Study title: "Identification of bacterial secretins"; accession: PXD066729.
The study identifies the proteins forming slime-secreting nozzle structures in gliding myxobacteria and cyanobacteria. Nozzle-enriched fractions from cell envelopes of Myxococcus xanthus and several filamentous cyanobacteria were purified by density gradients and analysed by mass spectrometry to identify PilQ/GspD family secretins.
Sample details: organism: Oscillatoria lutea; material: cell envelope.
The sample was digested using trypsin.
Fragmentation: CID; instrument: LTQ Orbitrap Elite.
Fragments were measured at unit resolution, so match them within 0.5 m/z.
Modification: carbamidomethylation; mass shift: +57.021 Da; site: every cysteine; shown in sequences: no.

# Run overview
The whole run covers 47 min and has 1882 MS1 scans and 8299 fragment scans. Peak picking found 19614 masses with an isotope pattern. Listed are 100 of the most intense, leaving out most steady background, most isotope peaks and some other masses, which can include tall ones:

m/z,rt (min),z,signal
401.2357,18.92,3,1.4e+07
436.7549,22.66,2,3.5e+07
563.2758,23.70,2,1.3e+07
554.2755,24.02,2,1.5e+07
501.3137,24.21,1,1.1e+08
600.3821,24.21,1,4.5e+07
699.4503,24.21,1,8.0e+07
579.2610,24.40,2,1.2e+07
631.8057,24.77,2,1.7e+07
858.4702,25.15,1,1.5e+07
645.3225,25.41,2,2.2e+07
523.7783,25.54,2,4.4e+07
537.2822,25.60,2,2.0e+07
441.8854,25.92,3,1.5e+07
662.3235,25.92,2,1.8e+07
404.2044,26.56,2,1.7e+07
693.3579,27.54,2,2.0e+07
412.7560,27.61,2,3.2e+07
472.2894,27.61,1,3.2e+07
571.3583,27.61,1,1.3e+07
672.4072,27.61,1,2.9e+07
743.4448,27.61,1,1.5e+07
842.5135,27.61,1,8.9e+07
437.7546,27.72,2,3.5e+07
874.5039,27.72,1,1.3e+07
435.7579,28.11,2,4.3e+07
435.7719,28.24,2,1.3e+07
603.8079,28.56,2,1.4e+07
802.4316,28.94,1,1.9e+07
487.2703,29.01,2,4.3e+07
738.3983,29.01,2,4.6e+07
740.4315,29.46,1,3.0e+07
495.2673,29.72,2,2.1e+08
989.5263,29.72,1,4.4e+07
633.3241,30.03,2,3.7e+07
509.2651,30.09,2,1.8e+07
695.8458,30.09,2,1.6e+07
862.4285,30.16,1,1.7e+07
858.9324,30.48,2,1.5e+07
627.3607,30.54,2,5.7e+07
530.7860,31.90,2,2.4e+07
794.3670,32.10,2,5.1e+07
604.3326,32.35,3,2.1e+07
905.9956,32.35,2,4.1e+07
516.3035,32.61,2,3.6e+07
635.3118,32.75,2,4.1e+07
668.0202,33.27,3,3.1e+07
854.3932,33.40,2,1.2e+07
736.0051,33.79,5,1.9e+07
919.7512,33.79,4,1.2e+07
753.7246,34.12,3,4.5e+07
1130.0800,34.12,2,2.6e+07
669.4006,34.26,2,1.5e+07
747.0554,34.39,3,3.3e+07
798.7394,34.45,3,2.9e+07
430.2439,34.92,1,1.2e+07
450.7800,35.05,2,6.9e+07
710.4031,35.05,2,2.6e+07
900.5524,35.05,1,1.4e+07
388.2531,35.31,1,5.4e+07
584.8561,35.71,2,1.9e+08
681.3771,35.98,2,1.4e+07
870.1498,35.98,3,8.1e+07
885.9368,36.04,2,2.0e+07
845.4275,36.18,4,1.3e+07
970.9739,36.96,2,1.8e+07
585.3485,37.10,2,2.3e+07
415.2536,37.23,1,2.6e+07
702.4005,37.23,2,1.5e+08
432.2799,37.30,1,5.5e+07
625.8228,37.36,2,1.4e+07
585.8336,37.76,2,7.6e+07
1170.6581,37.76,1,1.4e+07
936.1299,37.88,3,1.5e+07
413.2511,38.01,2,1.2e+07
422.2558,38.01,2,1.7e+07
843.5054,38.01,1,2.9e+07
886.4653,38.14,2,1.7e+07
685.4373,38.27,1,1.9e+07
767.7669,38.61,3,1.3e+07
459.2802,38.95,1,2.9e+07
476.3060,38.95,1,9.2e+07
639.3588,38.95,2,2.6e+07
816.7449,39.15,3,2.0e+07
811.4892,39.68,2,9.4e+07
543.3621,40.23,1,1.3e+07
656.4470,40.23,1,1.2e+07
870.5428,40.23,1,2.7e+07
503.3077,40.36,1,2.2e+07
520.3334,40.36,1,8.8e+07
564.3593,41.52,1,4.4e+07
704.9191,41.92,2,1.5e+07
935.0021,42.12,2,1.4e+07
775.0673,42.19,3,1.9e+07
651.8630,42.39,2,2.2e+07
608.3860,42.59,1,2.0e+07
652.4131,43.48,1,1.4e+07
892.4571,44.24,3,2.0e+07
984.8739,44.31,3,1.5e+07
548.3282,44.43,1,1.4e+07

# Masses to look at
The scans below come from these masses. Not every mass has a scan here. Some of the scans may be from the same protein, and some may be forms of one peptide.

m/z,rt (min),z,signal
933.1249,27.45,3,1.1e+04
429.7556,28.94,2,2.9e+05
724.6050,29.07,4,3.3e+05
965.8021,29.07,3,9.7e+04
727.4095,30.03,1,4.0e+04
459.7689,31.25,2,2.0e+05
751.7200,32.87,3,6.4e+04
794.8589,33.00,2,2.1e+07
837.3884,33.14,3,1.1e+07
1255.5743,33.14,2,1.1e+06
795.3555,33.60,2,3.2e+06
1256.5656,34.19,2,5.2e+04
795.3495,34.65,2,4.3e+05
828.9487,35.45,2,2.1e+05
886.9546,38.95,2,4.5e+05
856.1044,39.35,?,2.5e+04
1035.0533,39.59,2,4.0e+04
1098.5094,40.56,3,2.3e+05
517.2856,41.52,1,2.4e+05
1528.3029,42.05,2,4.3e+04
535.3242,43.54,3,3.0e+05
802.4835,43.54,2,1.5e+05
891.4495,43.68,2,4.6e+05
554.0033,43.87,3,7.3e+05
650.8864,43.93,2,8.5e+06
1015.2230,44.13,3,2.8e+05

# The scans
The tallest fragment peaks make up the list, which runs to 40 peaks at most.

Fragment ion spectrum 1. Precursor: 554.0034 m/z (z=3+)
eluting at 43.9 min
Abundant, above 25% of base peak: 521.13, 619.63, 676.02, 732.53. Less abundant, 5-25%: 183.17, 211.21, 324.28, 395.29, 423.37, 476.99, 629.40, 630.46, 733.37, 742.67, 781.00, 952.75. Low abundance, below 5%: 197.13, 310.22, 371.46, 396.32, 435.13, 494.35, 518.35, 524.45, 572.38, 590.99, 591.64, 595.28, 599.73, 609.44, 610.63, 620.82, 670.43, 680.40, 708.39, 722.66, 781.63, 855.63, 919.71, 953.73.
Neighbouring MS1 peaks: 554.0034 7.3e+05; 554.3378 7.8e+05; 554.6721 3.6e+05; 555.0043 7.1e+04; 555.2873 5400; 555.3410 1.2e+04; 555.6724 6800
Possible peptides: {"VPLLGDIPLLGHLFR": "very strong"}
Protein: General secretion pathway protein D (gspD, Q1D9E0, Myxococcus xanthus)
Assigned peaks:
197.13 → b2
310.22 → b3
423.37 → b4
476.99 → y8^2
521.13 → y14^3
572.38 → y4
590.99 → y10^2
595.28 → b6
619.63 → y11^2
629.40 → y5
630.46 → y5 M+1
676.02 → y12^2
708.39 → b7
732.53 → y13^2
742.67 → y6
781.00 → y14^2
855.63 → y7
952.75 → y8
953.73 → y8 M+1

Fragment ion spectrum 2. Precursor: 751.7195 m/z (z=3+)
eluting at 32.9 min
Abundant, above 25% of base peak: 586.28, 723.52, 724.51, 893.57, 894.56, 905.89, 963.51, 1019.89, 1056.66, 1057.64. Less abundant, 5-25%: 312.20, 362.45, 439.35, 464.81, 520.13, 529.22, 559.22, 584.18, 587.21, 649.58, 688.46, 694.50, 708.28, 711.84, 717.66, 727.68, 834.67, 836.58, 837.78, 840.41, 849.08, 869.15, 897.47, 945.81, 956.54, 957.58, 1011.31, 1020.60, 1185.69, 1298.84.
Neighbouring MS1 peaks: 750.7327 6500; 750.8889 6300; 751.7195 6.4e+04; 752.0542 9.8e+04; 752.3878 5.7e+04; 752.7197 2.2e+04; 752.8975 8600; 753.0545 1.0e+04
Possible peptides: {"SKLDNNQGVLQYGLHFTYR": "very strong"}
Protein: TIGR04551 family protein (MXAN_5931, Q1CZV5, Myxococcus xanthus)
Assigned peaks:
312.20 → b3-NH3
362.45 → y5^2
439.35 → y3
586.28 → y4
587.21 → y4 M+1
649.58 → y10^2
723.52 → y5
724.51 → y5 M+1
727.68 → y12^2
834.67 → b15^2
836.58 → y6
893.57 → y7
894.56 → y7 M+1
905.89 → y15^2
956.54 → b9
1019.89 → y17^2
1056.66 → y8

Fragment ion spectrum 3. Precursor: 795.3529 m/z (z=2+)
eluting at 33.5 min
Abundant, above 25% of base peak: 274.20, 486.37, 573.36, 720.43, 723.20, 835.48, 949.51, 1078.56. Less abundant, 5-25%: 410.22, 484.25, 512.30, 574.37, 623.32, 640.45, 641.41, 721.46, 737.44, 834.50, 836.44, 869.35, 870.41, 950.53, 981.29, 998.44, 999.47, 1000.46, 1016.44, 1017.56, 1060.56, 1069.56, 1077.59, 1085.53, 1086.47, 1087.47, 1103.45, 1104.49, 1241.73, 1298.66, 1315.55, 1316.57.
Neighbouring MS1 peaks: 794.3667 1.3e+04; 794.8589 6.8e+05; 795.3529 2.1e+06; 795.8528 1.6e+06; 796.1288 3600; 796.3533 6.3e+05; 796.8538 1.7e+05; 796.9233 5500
Possible peptides: {"SGFGYQ[+0.9840]NN[+0.9840]FSPDVR": "weak", "SGFGYQ[+0.9840]N[+0.9840]NFSPDVR": "very weak", "SGFGYQN[+0.9840]NFSPDVR via the M+1 peak": "very weak", "SGFGYQN[+0.9840]N[+0.9840]FSPDVR": "very weak"}
Protein: Bifunctional pilus assembly protein PilQ/type II secretion pathway protein D (pilQ, A0A5M3T0T7, Limnospira platensis)
Assigned peaks (best match):
274.20 → y2 or b3-H2O
484.25 → a5
486.37 → y4
512.30 → b5
573.36 → y5
574.37 → y5 M+1
623.32 → b6-H2O
720.43 → y6
721.46 → y6 M+1
723.20 → y12^2
737.44 → b7-H2O
835.48 → y7
836.44 → y7 M+1
870.41 → b8
949.51 → y8
950.53 → y8 M+1
999.47 → b9-H2O
1060.56 → y9-H2O
1078.56 → y9
1086.47 → b10-H2O
1104.49 → b10
1241.73 → y10
1298.66 → y11
1316.57 → b12

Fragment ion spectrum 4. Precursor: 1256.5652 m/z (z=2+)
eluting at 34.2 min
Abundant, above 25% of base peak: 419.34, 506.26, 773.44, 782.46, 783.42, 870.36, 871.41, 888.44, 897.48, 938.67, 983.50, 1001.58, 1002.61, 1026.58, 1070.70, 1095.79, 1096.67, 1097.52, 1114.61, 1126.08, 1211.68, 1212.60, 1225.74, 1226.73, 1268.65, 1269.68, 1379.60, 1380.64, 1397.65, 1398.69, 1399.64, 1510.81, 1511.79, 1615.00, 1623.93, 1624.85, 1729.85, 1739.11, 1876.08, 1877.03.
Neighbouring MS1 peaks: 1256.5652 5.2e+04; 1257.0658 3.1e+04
Possible peptides: {"EIETYHN[+0.9840]LLEGGQEDFESSGAGK via the M+1 peak": "strong"}
Protein: Keratin, type I cytoskeletal 9 (KRT9, P35527, Homo sapiens) (or a close relative), a common contaminant
Assigned peaks:
419.34 → y5
506.26 → y6
773.44 → b6
782.46 → y8
783.42 → y8 M+1
870.36 → b7-H2O or y17^2
888.44 → b7
897.48 → y9
938.67 → y18^2
983.50 → b8-H2O
1001.58 → b8
1002.61 → b8 M+1
1026.58 → y10
1070.70 → y20^2
1096.67 → b9-H2O
1097.52 → b9-H2O M+1
1114.61 → b9
1211.68 → y12
1212.60 → y12 M+1
1225.74 → b10-H2O
1226.73 → b10-H2O M+1
1268.65 → y13
1269.68 → y13 M+1
1397.65 → y14
1398.69 → y14 M+1
1510.81 → y15
1615.00 → b14
1623.93 → y16
1624.85 → y16 M+1
1729.85 → b15
1876.08 → y18
1877.03 → y18 M+1

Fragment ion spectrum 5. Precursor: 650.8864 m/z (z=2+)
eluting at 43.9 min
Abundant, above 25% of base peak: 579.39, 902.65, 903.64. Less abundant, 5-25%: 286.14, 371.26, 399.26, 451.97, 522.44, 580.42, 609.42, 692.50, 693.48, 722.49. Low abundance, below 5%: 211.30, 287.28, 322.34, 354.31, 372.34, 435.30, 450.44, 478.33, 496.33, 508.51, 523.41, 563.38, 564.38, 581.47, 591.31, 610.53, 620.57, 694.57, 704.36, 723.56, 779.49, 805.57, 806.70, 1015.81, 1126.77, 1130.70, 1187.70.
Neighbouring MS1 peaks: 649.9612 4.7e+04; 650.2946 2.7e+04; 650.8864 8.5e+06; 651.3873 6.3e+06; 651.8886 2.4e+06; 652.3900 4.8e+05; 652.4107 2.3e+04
Possible peptides: {"LGDLPILGSLFR": "very strong"}
Protein: Bifunctional pilus assembly protein PilQ/type II secretion pathway protein D (pilQ, A0A5M3T0T7, Limnospira platensis)
Assigned peaks:
286.14 → b3
322.34 → y2
371.26 → a4
399.26 → b4
435.30 → y3
451.97 → y8^2
478.33 → b5-H2O
496.33 → b5
508.51 → y9^2
522.44 → y4
523.41 → y4 M+1
579.39 → y5
580.42 → y5 M+1
591.31 → b6-H2O
609.42 → b6
610.53 → b6 M+1
692.50 → y6
693.48 → y6 M+1
722.49 → b7
723.56 → b7 M+1
779.49 → b8
805.57 → y7
806.70 → y7 M+1
902.65 → y8
903.64 → y8 M+1
1015.81 → y9
1126.77 → b11
1130.70 → y10
1187.70 → y11

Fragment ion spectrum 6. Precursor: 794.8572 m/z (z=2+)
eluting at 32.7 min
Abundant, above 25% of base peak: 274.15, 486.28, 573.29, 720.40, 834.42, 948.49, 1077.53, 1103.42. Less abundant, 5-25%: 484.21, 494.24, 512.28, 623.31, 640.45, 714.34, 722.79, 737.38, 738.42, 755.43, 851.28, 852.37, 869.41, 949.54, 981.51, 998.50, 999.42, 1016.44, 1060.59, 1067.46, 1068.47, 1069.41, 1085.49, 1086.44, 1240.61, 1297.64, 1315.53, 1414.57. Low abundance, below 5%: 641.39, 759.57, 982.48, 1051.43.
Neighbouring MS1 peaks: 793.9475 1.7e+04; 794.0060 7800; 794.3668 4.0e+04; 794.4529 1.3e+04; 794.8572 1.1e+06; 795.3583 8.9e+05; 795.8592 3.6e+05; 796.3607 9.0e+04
Possible peptides: {"SGFGYQ[+0.9840]NNFSPDVR": "moderate", "SGFGYQN[+0.9840]NFSPDVR": "very weak"}
Protein: Bifunctional pilus assembly protein PilQ/type II secretion pathway protein D (pilQ, A0A5M3T0T7, Limnospira platensis)
Assigned peaks (best match):
274.15 → y2 or b3-H2O
484.21 → a5
486.28 → y4
494.24 → b5-H2O
512.28 → b5
573.29 → y5
623.31 → b6-H2O
640.45 → y11-H2O^2
720.40 → y6
722.79 → y12^2
737.38 → b7-H2O
755.43 → b7
834.42 → y7
851.28 → b8-H2O
852.37 → b8-NH3
869.41 → b8
948.49 → y8
949.54 → y8 M+1
998.50 → b9-H2O
999.42 → b9-NH3
1016.44 → b9
1060.59 → y9-NH3
1077.53 → y9
1085.49 → b10-H2O
1103.42 → b10
1240.61 → y10
1297.64 → y11
1315.53 → b12
1414.57 → b13

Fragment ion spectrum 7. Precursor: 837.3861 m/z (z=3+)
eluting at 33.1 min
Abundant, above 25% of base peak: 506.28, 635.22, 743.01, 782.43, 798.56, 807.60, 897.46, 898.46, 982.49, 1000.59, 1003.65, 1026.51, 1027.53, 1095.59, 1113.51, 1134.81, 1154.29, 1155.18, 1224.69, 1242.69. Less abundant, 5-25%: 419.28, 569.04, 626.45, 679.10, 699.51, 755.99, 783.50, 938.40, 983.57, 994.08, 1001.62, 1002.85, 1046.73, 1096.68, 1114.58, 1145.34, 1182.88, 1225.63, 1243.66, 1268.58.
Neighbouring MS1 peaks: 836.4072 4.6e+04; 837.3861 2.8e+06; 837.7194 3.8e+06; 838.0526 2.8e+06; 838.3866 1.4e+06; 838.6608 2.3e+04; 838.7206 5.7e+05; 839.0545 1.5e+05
Possible peptides: {"EIETYHNLLEGGQEDFESSGAGK": "very strong"}
Protein: Keratin, type I cytoskeletal 9 (KRT9, P35527, Homo sapiens) (or a close relative), a common contaminant
Assigned peaks:
419.28 → y5
506.28 → y6
635.22 → y7 or y13^2
679.10 → b12^2
699.51 → y14^2
743.01 → b13^2
755.99 → y15^2
782.43 → y8
783.50 → y8 M+1
798.56 → b14-H2O^2
807.60 → b14^2
897.46 → y9
898.46 → y9 M+1
938.40 → b16^2 or y18^2
982.49 → b8-H2O
983.57 → b8-H2O M+1
994.08 → b17-H2O^2
1000.59 → b8
1001.62 → b8 M+1
1002.85 → b17^2
1026.51 → y10
1027.53 → y10 M+1
1046.73 → b18^2
1095.59 → b9-H2O
1096.68 → b9-H2O M+1
1113.51 → b9
1114.58 → b9 M+1
1134.81 → y21^2
1154.29 → b21^2
1242.69 → b10
1243.66 → b10 M+1
1268.58 → y13

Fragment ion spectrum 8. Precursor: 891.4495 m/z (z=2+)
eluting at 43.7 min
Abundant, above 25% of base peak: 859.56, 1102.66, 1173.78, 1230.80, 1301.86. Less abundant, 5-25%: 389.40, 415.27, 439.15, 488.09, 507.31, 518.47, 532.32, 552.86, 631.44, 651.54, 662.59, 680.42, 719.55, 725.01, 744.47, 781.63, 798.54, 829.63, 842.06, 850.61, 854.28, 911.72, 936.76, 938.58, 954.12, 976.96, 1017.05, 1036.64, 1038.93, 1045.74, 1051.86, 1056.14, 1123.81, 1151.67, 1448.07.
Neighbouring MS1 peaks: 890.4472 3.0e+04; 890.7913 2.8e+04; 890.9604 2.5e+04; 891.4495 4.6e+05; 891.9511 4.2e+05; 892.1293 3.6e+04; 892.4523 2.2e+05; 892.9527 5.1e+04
Possible peptides: {"YGLM[+15.9949]AGAGWDILETLR": "very strong"}
Protein: DUF1302 domain-containing protein (MXAN_2659, Q1D8Z5, Myxococcus xanthus)
Assigned peaks:
389.40 → y3
518.47 → y4
631.44 → y5
651.54 → y12^2
680.42 → b7
719.55 → b8-H2O
725.01 → y13^2
744.47 → y6
781.63 → y14^2
859.56 → y7
1045.74 → y8
1102.66 → y9
1151.67 → b11
1173.78 → y10
1230.80 → y11
1301.86 → y12

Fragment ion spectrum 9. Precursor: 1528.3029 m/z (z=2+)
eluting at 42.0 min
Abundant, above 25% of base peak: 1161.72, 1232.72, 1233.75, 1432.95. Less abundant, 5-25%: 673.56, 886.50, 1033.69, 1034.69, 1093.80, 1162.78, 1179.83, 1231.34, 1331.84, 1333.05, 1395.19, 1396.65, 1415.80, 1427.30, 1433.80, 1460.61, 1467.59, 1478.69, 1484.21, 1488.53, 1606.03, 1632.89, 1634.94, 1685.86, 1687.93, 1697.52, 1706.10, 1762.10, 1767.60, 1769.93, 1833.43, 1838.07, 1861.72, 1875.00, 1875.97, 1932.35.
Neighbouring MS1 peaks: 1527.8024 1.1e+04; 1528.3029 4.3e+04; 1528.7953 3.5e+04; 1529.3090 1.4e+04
Possible peptides: {"ALDVGAINDPTLNQSLTVAQFGGVAQGELR via the M+1 peak": "strong"}
Protein: TIGR04551 family protein (MXAN_5931, Q1CZV5, Myxococcus xanthus)
Assigned peaks:
673.56 → y6
886.50 → y9
1033.69 → y10
1034.69 → y10 M+1
1093.80 → y21^2
1161.72 → y11
1232.72 → y12
1233.75 → y12 M+1
1331.84 → y13
1415.80 → y14-NH3
1432.95 → y14
1433.80 → y14 M+1
1606.03 → b16-NH3
1632.89 → y16
1706.10 → b17-H2O
1875.00 → y18

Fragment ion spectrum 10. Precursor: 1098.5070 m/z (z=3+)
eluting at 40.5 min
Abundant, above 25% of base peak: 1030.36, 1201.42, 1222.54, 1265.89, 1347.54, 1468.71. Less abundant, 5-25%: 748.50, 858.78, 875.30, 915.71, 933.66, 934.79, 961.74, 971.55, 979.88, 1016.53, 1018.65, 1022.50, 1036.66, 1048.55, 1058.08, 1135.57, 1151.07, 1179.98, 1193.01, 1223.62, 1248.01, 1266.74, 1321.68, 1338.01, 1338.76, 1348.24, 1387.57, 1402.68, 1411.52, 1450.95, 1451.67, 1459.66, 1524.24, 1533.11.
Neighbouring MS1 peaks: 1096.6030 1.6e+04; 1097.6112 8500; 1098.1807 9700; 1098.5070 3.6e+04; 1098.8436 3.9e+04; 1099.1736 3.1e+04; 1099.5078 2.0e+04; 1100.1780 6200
Possible peptides: {"KTQQAEYLNM[+15.9949]IEKYCQGGESAMAVGDLDK": "weak", "AYYHTYNLPTIITNCSNNYGPYHYPEK": "very weak"}
Assigned peaks (best match):
979.88 → y18^2 or y26^3
1048.55 → a9
1135.57 → y11
1402.68 → b25^2
1468.71 → y26^2
1533.11 → y27^2

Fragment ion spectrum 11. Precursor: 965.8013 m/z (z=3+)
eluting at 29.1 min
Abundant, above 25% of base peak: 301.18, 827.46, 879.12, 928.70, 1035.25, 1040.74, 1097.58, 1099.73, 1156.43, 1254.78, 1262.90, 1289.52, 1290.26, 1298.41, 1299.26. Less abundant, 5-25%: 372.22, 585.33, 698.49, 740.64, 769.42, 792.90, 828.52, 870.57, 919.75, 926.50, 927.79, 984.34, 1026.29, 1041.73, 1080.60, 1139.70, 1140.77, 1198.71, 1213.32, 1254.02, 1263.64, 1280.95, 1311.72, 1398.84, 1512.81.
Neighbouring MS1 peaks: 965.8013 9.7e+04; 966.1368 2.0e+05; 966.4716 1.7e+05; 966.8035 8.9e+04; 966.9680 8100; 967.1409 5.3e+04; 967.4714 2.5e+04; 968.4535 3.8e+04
Possible peptides: {"NHKEEMSQLTGQNSGDVNVEINVAPGK": "very strong"}
Protein: Keratin, type I cytoskeletal 9 (KRT9, P35527, Homo sapiens) (or a close relative), a common contaminant
Assigned peaks:
301.18 → y3
372.22 → y4
585.33 → y6
698.49 → y7
769.42 → b6
792.90 → b14^2
827.46 → y8
828.52 → y8 M+1
879.12 → b16^2
926.50 → y9
928.70 → b17^2
984.34 → b8
1035.25 → b19^2
1040.74 → y10
1041.73 → y10 M+1
1080.60 → b9-NH3
1097.58 → b9
1099.73 → b20^2
1139.70 → y11
1140.77 → y11 M+1
1156.43 → b21^2
1198.71 → b10
1213.32 → b22^2
1254.78 → y12
1262.90 → b23^2
1298.41 → b24^2
1311.72 → y13
1398.84 → y14
1512.81 → y15

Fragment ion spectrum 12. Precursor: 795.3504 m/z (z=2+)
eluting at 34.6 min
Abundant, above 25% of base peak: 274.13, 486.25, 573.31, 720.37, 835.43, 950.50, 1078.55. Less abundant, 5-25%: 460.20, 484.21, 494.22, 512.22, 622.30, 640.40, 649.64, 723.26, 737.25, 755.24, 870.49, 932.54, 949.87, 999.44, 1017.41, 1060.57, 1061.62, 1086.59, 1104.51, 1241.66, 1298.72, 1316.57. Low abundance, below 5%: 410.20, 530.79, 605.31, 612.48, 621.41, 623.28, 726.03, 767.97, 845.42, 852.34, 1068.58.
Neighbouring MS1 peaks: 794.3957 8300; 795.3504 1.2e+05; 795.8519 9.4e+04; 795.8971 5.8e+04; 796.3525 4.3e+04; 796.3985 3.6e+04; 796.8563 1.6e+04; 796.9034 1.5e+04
Possible peptides: {"SGFGYQN[+0.9840]N[+0.9840]FSPDVR": "very strong"}
Protein: Bifunctional pilus assembly protein PilQ/type II secretion pathway protein D (pilQ, A0A5M3T0T7, Limnospira platensis)
Assigned peaks:
274.13 → y2 or b3-H2O
484.21 → a5
486.25 → y4
494.22 → b5-H2O
512.22 → b5
530.79 → y9-H2O^2
573.31 → y5
621.41 → y10^2
622.30 → b6-H2O
640.40 → b6
649.64 → y11^2
720.37 → y6
723.26 → y12^2
737.25 → b7-H2O
755.24 → b7
835.43 → y7
852.34 → b8-H2O
870.49 → b8
932.54 → y8-H2O
950.50 → y8
999.44 → b9-H2O
1017.41 → b9
1060.57 → y9-H2O
1078.55 → y9
1086.59 → b10-H2O
1104.51 → b10
1241.66 → y10
1298.72 → y11
1316.57 → b12

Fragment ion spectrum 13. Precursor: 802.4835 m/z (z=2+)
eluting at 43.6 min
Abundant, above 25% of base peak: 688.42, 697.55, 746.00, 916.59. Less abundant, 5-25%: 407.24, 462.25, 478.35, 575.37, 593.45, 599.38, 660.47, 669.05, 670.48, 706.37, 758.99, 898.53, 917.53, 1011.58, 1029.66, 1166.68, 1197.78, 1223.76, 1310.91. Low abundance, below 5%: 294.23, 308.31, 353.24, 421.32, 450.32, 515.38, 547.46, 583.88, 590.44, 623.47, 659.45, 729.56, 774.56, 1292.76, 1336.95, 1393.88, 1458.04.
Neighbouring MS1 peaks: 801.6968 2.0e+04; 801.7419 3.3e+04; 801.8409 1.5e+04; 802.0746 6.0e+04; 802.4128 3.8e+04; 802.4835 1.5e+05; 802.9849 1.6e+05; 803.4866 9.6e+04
Possible peptides: {"LPGLGHIPIIGELFK": "very strong"}
Protein: Protein transporter, outer bacterial membrane secretin (Secretin) family (MXAN_3106, Q1D7R4, Myxococcus xanthus)
Assigned peaks:
294.23 → y2
353.24 → a4
407.24 → y3
421.32 → b5-NH3
515.38 → y9^2
547.46 → a6
575.37 → b6
583.88 → y10^2
593.45 → y5
599.38 → b12^2
669.05 → y12^2
670.48 → b7-H2O
688.42 → b7
697.55 → y13^2
706.37 → y6
729.56 → b14^2
746.00 → y14^2
916.59 → y8
917.53 → y8 M+1
1029.66 → y9
1166.68 → y10
1197.78 → b12
1223.76 → y11
1292.76 → b13-H2O
1310.91 → b13
1336.95 → y12
1393.88 → y13
1458.04 → b14

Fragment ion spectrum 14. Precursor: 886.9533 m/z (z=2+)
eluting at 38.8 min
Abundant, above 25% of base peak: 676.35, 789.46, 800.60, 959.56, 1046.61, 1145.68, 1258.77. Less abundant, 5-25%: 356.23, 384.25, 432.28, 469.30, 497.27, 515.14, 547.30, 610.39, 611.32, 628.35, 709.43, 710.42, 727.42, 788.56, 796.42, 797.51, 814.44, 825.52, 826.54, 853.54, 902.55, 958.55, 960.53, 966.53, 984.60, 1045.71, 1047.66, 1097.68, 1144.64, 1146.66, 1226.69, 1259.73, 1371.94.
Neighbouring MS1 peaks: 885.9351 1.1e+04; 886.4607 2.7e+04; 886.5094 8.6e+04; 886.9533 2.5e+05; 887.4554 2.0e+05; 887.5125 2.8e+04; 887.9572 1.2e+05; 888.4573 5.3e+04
Possible peptides: {"DGQTLIVSGIIQ[+0.9840]DQER": "very strong"}
Protein: Bifunctional pilus assembly protein PilQ/type II secretion pathway protein D (pilQ, A0A5M3T0T7, Limnospira platensis)
Assigned peaks:
384.25 → b4-H2O
432.28 → y3
497.27 → b5-H2O
547.30 → y4
610.39 → b6-H2O
628.35 → b6
676.35 → y5
709.43 → b7-H2O
727.42 → b7
789.46 → y6
796.42 → b8-H2O
814.44 → b8
853.54 → b9-H2O
902.55 → y7
959.56 → y8
960.53 → y8 M+1
966.53 → b10-H2O
984.60 → b10
1046.61 → y9
1047.66 → y9 M+1
1097.68 → b11
1145.68 → y10
1146.66 → y10 M+1
1226.69 → b12
1258.77 → y11
1259.73 → y11 M+1
1371.94 → y12

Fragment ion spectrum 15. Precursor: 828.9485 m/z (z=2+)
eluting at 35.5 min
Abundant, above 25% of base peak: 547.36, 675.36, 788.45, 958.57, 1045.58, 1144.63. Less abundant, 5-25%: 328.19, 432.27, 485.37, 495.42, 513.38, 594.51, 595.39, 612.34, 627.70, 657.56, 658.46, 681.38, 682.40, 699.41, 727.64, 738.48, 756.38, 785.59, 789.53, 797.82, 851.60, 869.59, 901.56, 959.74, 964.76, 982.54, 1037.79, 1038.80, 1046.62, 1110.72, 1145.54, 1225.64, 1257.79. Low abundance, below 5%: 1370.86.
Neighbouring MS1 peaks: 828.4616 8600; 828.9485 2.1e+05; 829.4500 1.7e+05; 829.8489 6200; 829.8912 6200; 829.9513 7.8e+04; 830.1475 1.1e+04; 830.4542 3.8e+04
Against scan 14, the neutral mass is about 116.01 Da lighter. Shared peaks include that scan's y3 and y4. Moved by the same mass: that scan's b12 to 1110.72 (b11 here).
Possible peptides: {"GQTLIVSGIIQDQER": "very strong"}
Protein: Bifunctional pilus assembly protein PilQ/type II secretion pathway protein D (pilQ, A0A5M3T0T7, Limnospira platensis)
Assigned peaks:
432.27 → y3
485.37 → a5
495.42 → b5-H2O
513.38 → b5
547.36 → y4
594.51 → b6-H2O
612.34 → b6
675.36 → y5
681.38 → b7-H2O
699.41 → b7
727.64 → y13-H2O^2
738.48 → b8-H2O
756.38 → b8
788.45 → y6
789.53 → y6 M+1
851.60 → b9-H2O
869.59 → b9
901.56 → y7
958.57 → y8
959.74 → y8 M+1
964.76 → b10-H2O
982.54 → b10
1045.58 → y9
1046.62 → y9 M+1
1110.72 → b11
1144.63 → y10
1145.54 → y10 M+1
1225.64 → b12
1257.79 → y11
1370.86 → y12

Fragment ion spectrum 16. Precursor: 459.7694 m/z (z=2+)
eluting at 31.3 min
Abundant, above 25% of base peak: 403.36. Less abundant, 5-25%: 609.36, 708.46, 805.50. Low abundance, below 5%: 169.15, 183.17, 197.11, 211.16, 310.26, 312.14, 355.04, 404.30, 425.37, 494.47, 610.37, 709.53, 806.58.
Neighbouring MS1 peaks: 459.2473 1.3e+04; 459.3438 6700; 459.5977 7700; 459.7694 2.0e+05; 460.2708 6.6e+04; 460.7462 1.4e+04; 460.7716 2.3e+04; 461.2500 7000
Possible peptides: {"[-17.0265]-QVTLIAYK": "very strong"}
Protein: Lipoprotein (MXAN_0962, Q1DDQ0, Myxococcus xanthus)
Assigned peaks:
183.17 → a2
211.16 → b2
310.26 → y2
425.37 → b4
494.47 → y4
609.36 → b6
610.37 → b6 M+1
708.46 → y6
709.53 → y6 M+1

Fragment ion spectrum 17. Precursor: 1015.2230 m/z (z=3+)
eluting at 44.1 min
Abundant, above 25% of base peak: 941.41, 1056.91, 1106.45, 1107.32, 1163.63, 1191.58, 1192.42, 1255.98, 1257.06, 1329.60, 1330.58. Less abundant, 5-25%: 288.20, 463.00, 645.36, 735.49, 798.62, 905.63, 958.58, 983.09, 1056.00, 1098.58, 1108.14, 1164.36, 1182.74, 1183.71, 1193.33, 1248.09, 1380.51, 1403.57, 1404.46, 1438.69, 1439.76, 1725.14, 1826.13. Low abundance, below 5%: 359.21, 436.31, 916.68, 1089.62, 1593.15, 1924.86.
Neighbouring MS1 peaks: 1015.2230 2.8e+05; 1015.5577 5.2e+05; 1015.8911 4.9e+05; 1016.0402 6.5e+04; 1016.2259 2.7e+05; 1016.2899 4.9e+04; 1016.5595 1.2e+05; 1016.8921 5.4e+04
Possible peptides: {"APAFFEGLTTEAALTLLVLERPSGGVDIR": "strong"}
Protein: DUF1302 domain-containing protein (MXAN_2659, Q1D8Z5, Myxococcus xanthus)
Assigned peaks:
288.20 → y2
359.21 → a4
645.36 → b6-H2O
1056.00 → y20^2
1106.45 → y21^2
1164.36 → b11
1191.58 → y23^2
1255.98 → y24^2
1329.60 → y25^2
1438.69 → y27^2

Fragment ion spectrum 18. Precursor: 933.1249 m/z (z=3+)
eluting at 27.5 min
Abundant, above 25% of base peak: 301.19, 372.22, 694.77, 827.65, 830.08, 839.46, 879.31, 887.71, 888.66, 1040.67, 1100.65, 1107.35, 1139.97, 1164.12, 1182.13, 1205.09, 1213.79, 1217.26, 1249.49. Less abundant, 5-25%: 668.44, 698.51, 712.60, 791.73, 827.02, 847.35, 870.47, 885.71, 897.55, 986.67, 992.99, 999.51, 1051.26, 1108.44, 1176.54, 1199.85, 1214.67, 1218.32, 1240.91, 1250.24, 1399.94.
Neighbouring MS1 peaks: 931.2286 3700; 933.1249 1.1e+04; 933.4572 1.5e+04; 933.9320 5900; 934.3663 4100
Compared with scan 11, this peptide measures about 98.03 Da lighter. Shared peaks include scan 11's y3, y4, y7, y8, y10 and y11. Moved by the same mass, divided by the ion's charge: scan 11's b9 to 999.51 (b8 here), b10 to 1100.65 (b9 here), b16^2 to 830.08 (b15^2 here), b17^2 to 879.31 (b16^2 here), b21^2 to 1107.35 (b20^2 here).
Possible peptides: {"HKEEM[+15.9949]SQLTGQNSGDVNVEINVAPGK": "strong"}
Protein: Keratin, type I cytoskeletal 9 (KRT9, P35527, Homo sapiens) (or a close relative), a common contaminant
Assigned peaks:
301.19 → y3
372.22 → y4
698.51 → y7
827.65 → y8
830.08 → b15^2
870.47 → b16-H2O^2
879.31 → b16^2
887.71 → y25^3
999.51 → b8
1040.67 → y10
1100.65 → b9
1107.35 → b20^2
1139.97 → y11
1164.12 → b21^2
1213.79 → b22^2
1249.49 → b23^2
1399.94 → b12

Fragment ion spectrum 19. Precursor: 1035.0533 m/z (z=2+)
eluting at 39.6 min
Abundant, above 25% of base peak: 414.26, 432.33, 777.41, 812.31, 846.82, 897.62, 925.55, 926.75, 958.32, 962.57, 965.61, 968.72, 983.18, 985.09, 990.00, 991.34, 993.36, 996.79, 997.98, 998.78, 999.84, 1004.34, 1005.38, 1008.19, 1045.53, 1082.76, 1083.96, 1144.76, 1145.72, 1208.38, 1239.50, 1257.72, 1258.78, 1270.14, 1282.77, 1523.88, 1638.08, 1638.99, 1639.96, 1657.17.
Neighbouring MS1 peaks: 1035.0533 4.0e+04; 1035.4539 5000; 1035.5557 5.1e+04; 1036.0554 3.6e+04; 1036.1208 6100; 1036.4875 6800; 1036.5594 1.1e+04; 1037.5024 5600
Possible peptides: {"[+27.9949]-LRDGQTLIVSGIIQDQER": "very weak"}
Protein: Bifunctional pilus assembly protein PilQ/type II secretion pathway protein D (pilQ, A0A5M3T0T7, Limnospira platensis), if the peptide is right
Assigned peaks:
414.26 → y3-H2O
432.33 → y3
812.31 → b7
925.55 → b8
958.32 → y8
1045.53 → y9
1144.76 → y10
1145.72 → y10 M+1
1257.72 → y11
1258.78 → y11 M+1
1638.08 → b15
1638.99 → b15 M+1
1657.17 → y15

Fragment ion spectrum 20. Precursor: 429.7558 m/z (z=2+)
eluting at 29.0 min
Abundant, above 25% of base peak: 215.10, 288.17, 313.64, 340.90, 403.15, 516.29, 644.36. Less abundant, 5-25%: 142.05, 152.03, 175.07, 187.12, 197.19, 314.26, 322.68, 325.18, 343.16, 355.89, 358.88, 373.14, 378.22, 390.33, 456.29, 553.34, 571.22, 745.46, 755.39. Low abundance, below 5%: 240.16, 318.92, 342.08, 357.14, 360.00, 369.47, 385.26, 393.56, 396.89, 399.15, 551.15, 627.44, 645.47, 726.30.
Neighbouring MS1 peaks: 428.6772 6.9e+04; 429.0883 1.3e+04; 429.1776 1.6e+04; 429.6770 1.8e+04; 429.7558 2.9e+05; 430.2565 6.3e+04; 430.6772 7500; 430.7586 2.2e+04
Possible peptides: {"LTQLN[+0.9840]IR": "very strong"}
Protein: DUF3854 domain-containing protein (NIES46_14170, A0A5M3T3C4, Limnospira platensis)
Assigned peaks:
175.07 → y1
187.12 → a2
197.19 → b2-H2O
215.10 → b2
288.17 → y2
322.68 → y5^2
325.18 → b3-H2O
343.16 → b3
373.14 → y6^2
385.26 → y3-H2O
403.15 → y3
456.29 → b4
516.29 → y4
553.34 → b5-H2O
571.22 → b5
644.36 → y5
645.47 → y5 M+1
745.46 → y6

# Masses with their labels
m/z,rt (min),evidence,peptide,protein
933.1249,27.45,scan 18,HKEEM[+15.9949]SQLTGQNSGDVNVEINVAPGK,"KRT9 of Homo sapiens (or a close relative), a contaminant"
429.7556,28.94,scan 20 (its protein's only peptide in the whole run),LTQLN[+0.9840]IR,DUF3854 domain-containing protein (A0A5M3T3C4) (rests on one peptide)
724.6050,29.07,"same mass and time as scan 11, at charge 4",NHKEEMSQLTGQNSGDVNVEINVAPGK,"KRT9 of Homo sapiens (or a close relative), a contaminant"
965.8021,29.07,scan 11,NHKEEMSQLTGQNSGDVNVEINVAPGK,"KRT9 of Homo sapiens (or a close relative), a contaminant"
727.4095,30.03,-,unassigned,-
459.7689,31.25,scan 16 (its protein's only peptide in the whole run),[-17.0265]-QVTLIAYK,Lipoprotein (Q1DDQ0) (rests on one peptide)
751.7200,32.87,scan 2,SKLDNNQGVLQYGLHFTYR,TIGR04551 family protein (Q1CZV5)
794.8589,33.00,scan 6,SGFGYQ[+0.9840]NNFSPDVR (site uncertain),pilQ
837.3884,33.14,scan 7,EIETYHNLLEGGQEDFESSGAGK,"KRT9 of Homo sapiens (or a close relative), a contaminant"
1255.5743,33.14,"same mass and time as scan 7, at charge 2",EIETYHNLLEGGQEDFESSGAGK,"KRT9 of Homo sapiens (or a close relative), a contaminant"
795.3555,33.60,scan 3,SGFGYQ[+0.9840]NN[+0.9840]FSPDVR (modification uncertain),pilQ
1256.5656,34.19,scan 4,EIETYHN[+0.9840]LLEGGQEDFESSGAGK via the M+1 peak,"KRT9 of Homo sapiens (or a close relative), a contaminant"
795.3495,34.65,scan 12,SGFGYQN[+0.9840]N[+0.9840]FSPDVR,pilQ
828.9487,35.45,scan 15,GQTLIVSGIIQDQER,pilQ
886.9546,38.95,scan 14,DGQTLIVSGIIQ[+0.9840]DQER,pilQ
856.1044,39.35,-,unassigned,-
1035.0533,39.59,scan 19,[+27.9949]-LRDGQTLIVSGIIQDQER (only a guess),"pilQ, if the peptide is right"
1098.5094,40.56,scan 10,KTQQAEYLNM[+15.9949]IEKYCQGGESAMAVGDLDK (only a guess),-
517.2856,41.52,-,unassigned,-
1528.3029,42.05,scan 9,ALDVGAINDPTLNQSLTVAQFGGVAQGELR via the M+1 peak,TIGR04551 family protein (Q1CZV5)
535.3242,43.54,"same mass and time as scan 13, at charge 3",LPGLGHIPIIGELFK,"Protein transporter, outer bacterial membrane secretin (Secretin) family (Q1D7R4)"
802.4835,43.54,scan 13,LPGLGHIPIIGELFK,"Protein transporter, outer bacterial membrane secretin (Secretin) family (Q1D7R4)"
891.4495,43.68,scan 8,YGLM[+15.9949]AGAGWDILETLR,DUF1302 domain-containing protein (Q1D8Z5)
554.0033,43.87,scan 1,VPLLGDIPLLGHLFR,gspD
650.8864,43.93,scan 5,LGDLPILGSLFR,pilQ
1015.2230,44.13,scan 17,APAFFEGLTTEAALTLLVLERPSGGVDIR,DUF1302 domain-containing protein (Q1D8Z5)

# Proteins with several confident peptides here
- Scans 2 and 9: 2 peptides of TIGR04551 family protein (MXAN_5931, Q1CZV5, Myxococcus xanthus). These scans cover residues 386-404 and 460-489 of its 671 residues.
- Scans 3, 5, 6, 12, 14 and 15: 4 peptides of Bifunctional pilus assembly protein PilQ/type II secretion pathway protein D (pilQ, A0A5M3T0T7, Limnospira platensis). These scans cover residues 705-720, 729-740 and 766-779 of its 785 residues. Scan 19 may belong here too.
- Scans 4, 7, 11 and 18: 3 peptides of Keratin, type I cytoskeletal 9 (KRT9, P35527, Homo sapiens), a common contaminant. These scans cover residues 291-317 and 450-472 of its 623 residues.
- Scans 8 and 17: 2 peptides of DUF1302 domain-containing protein (MXAN_2659, Q1D8Z5, Myxococcus xanthus). These scans cover residues 86-114 and 207-222 of its 511 residues.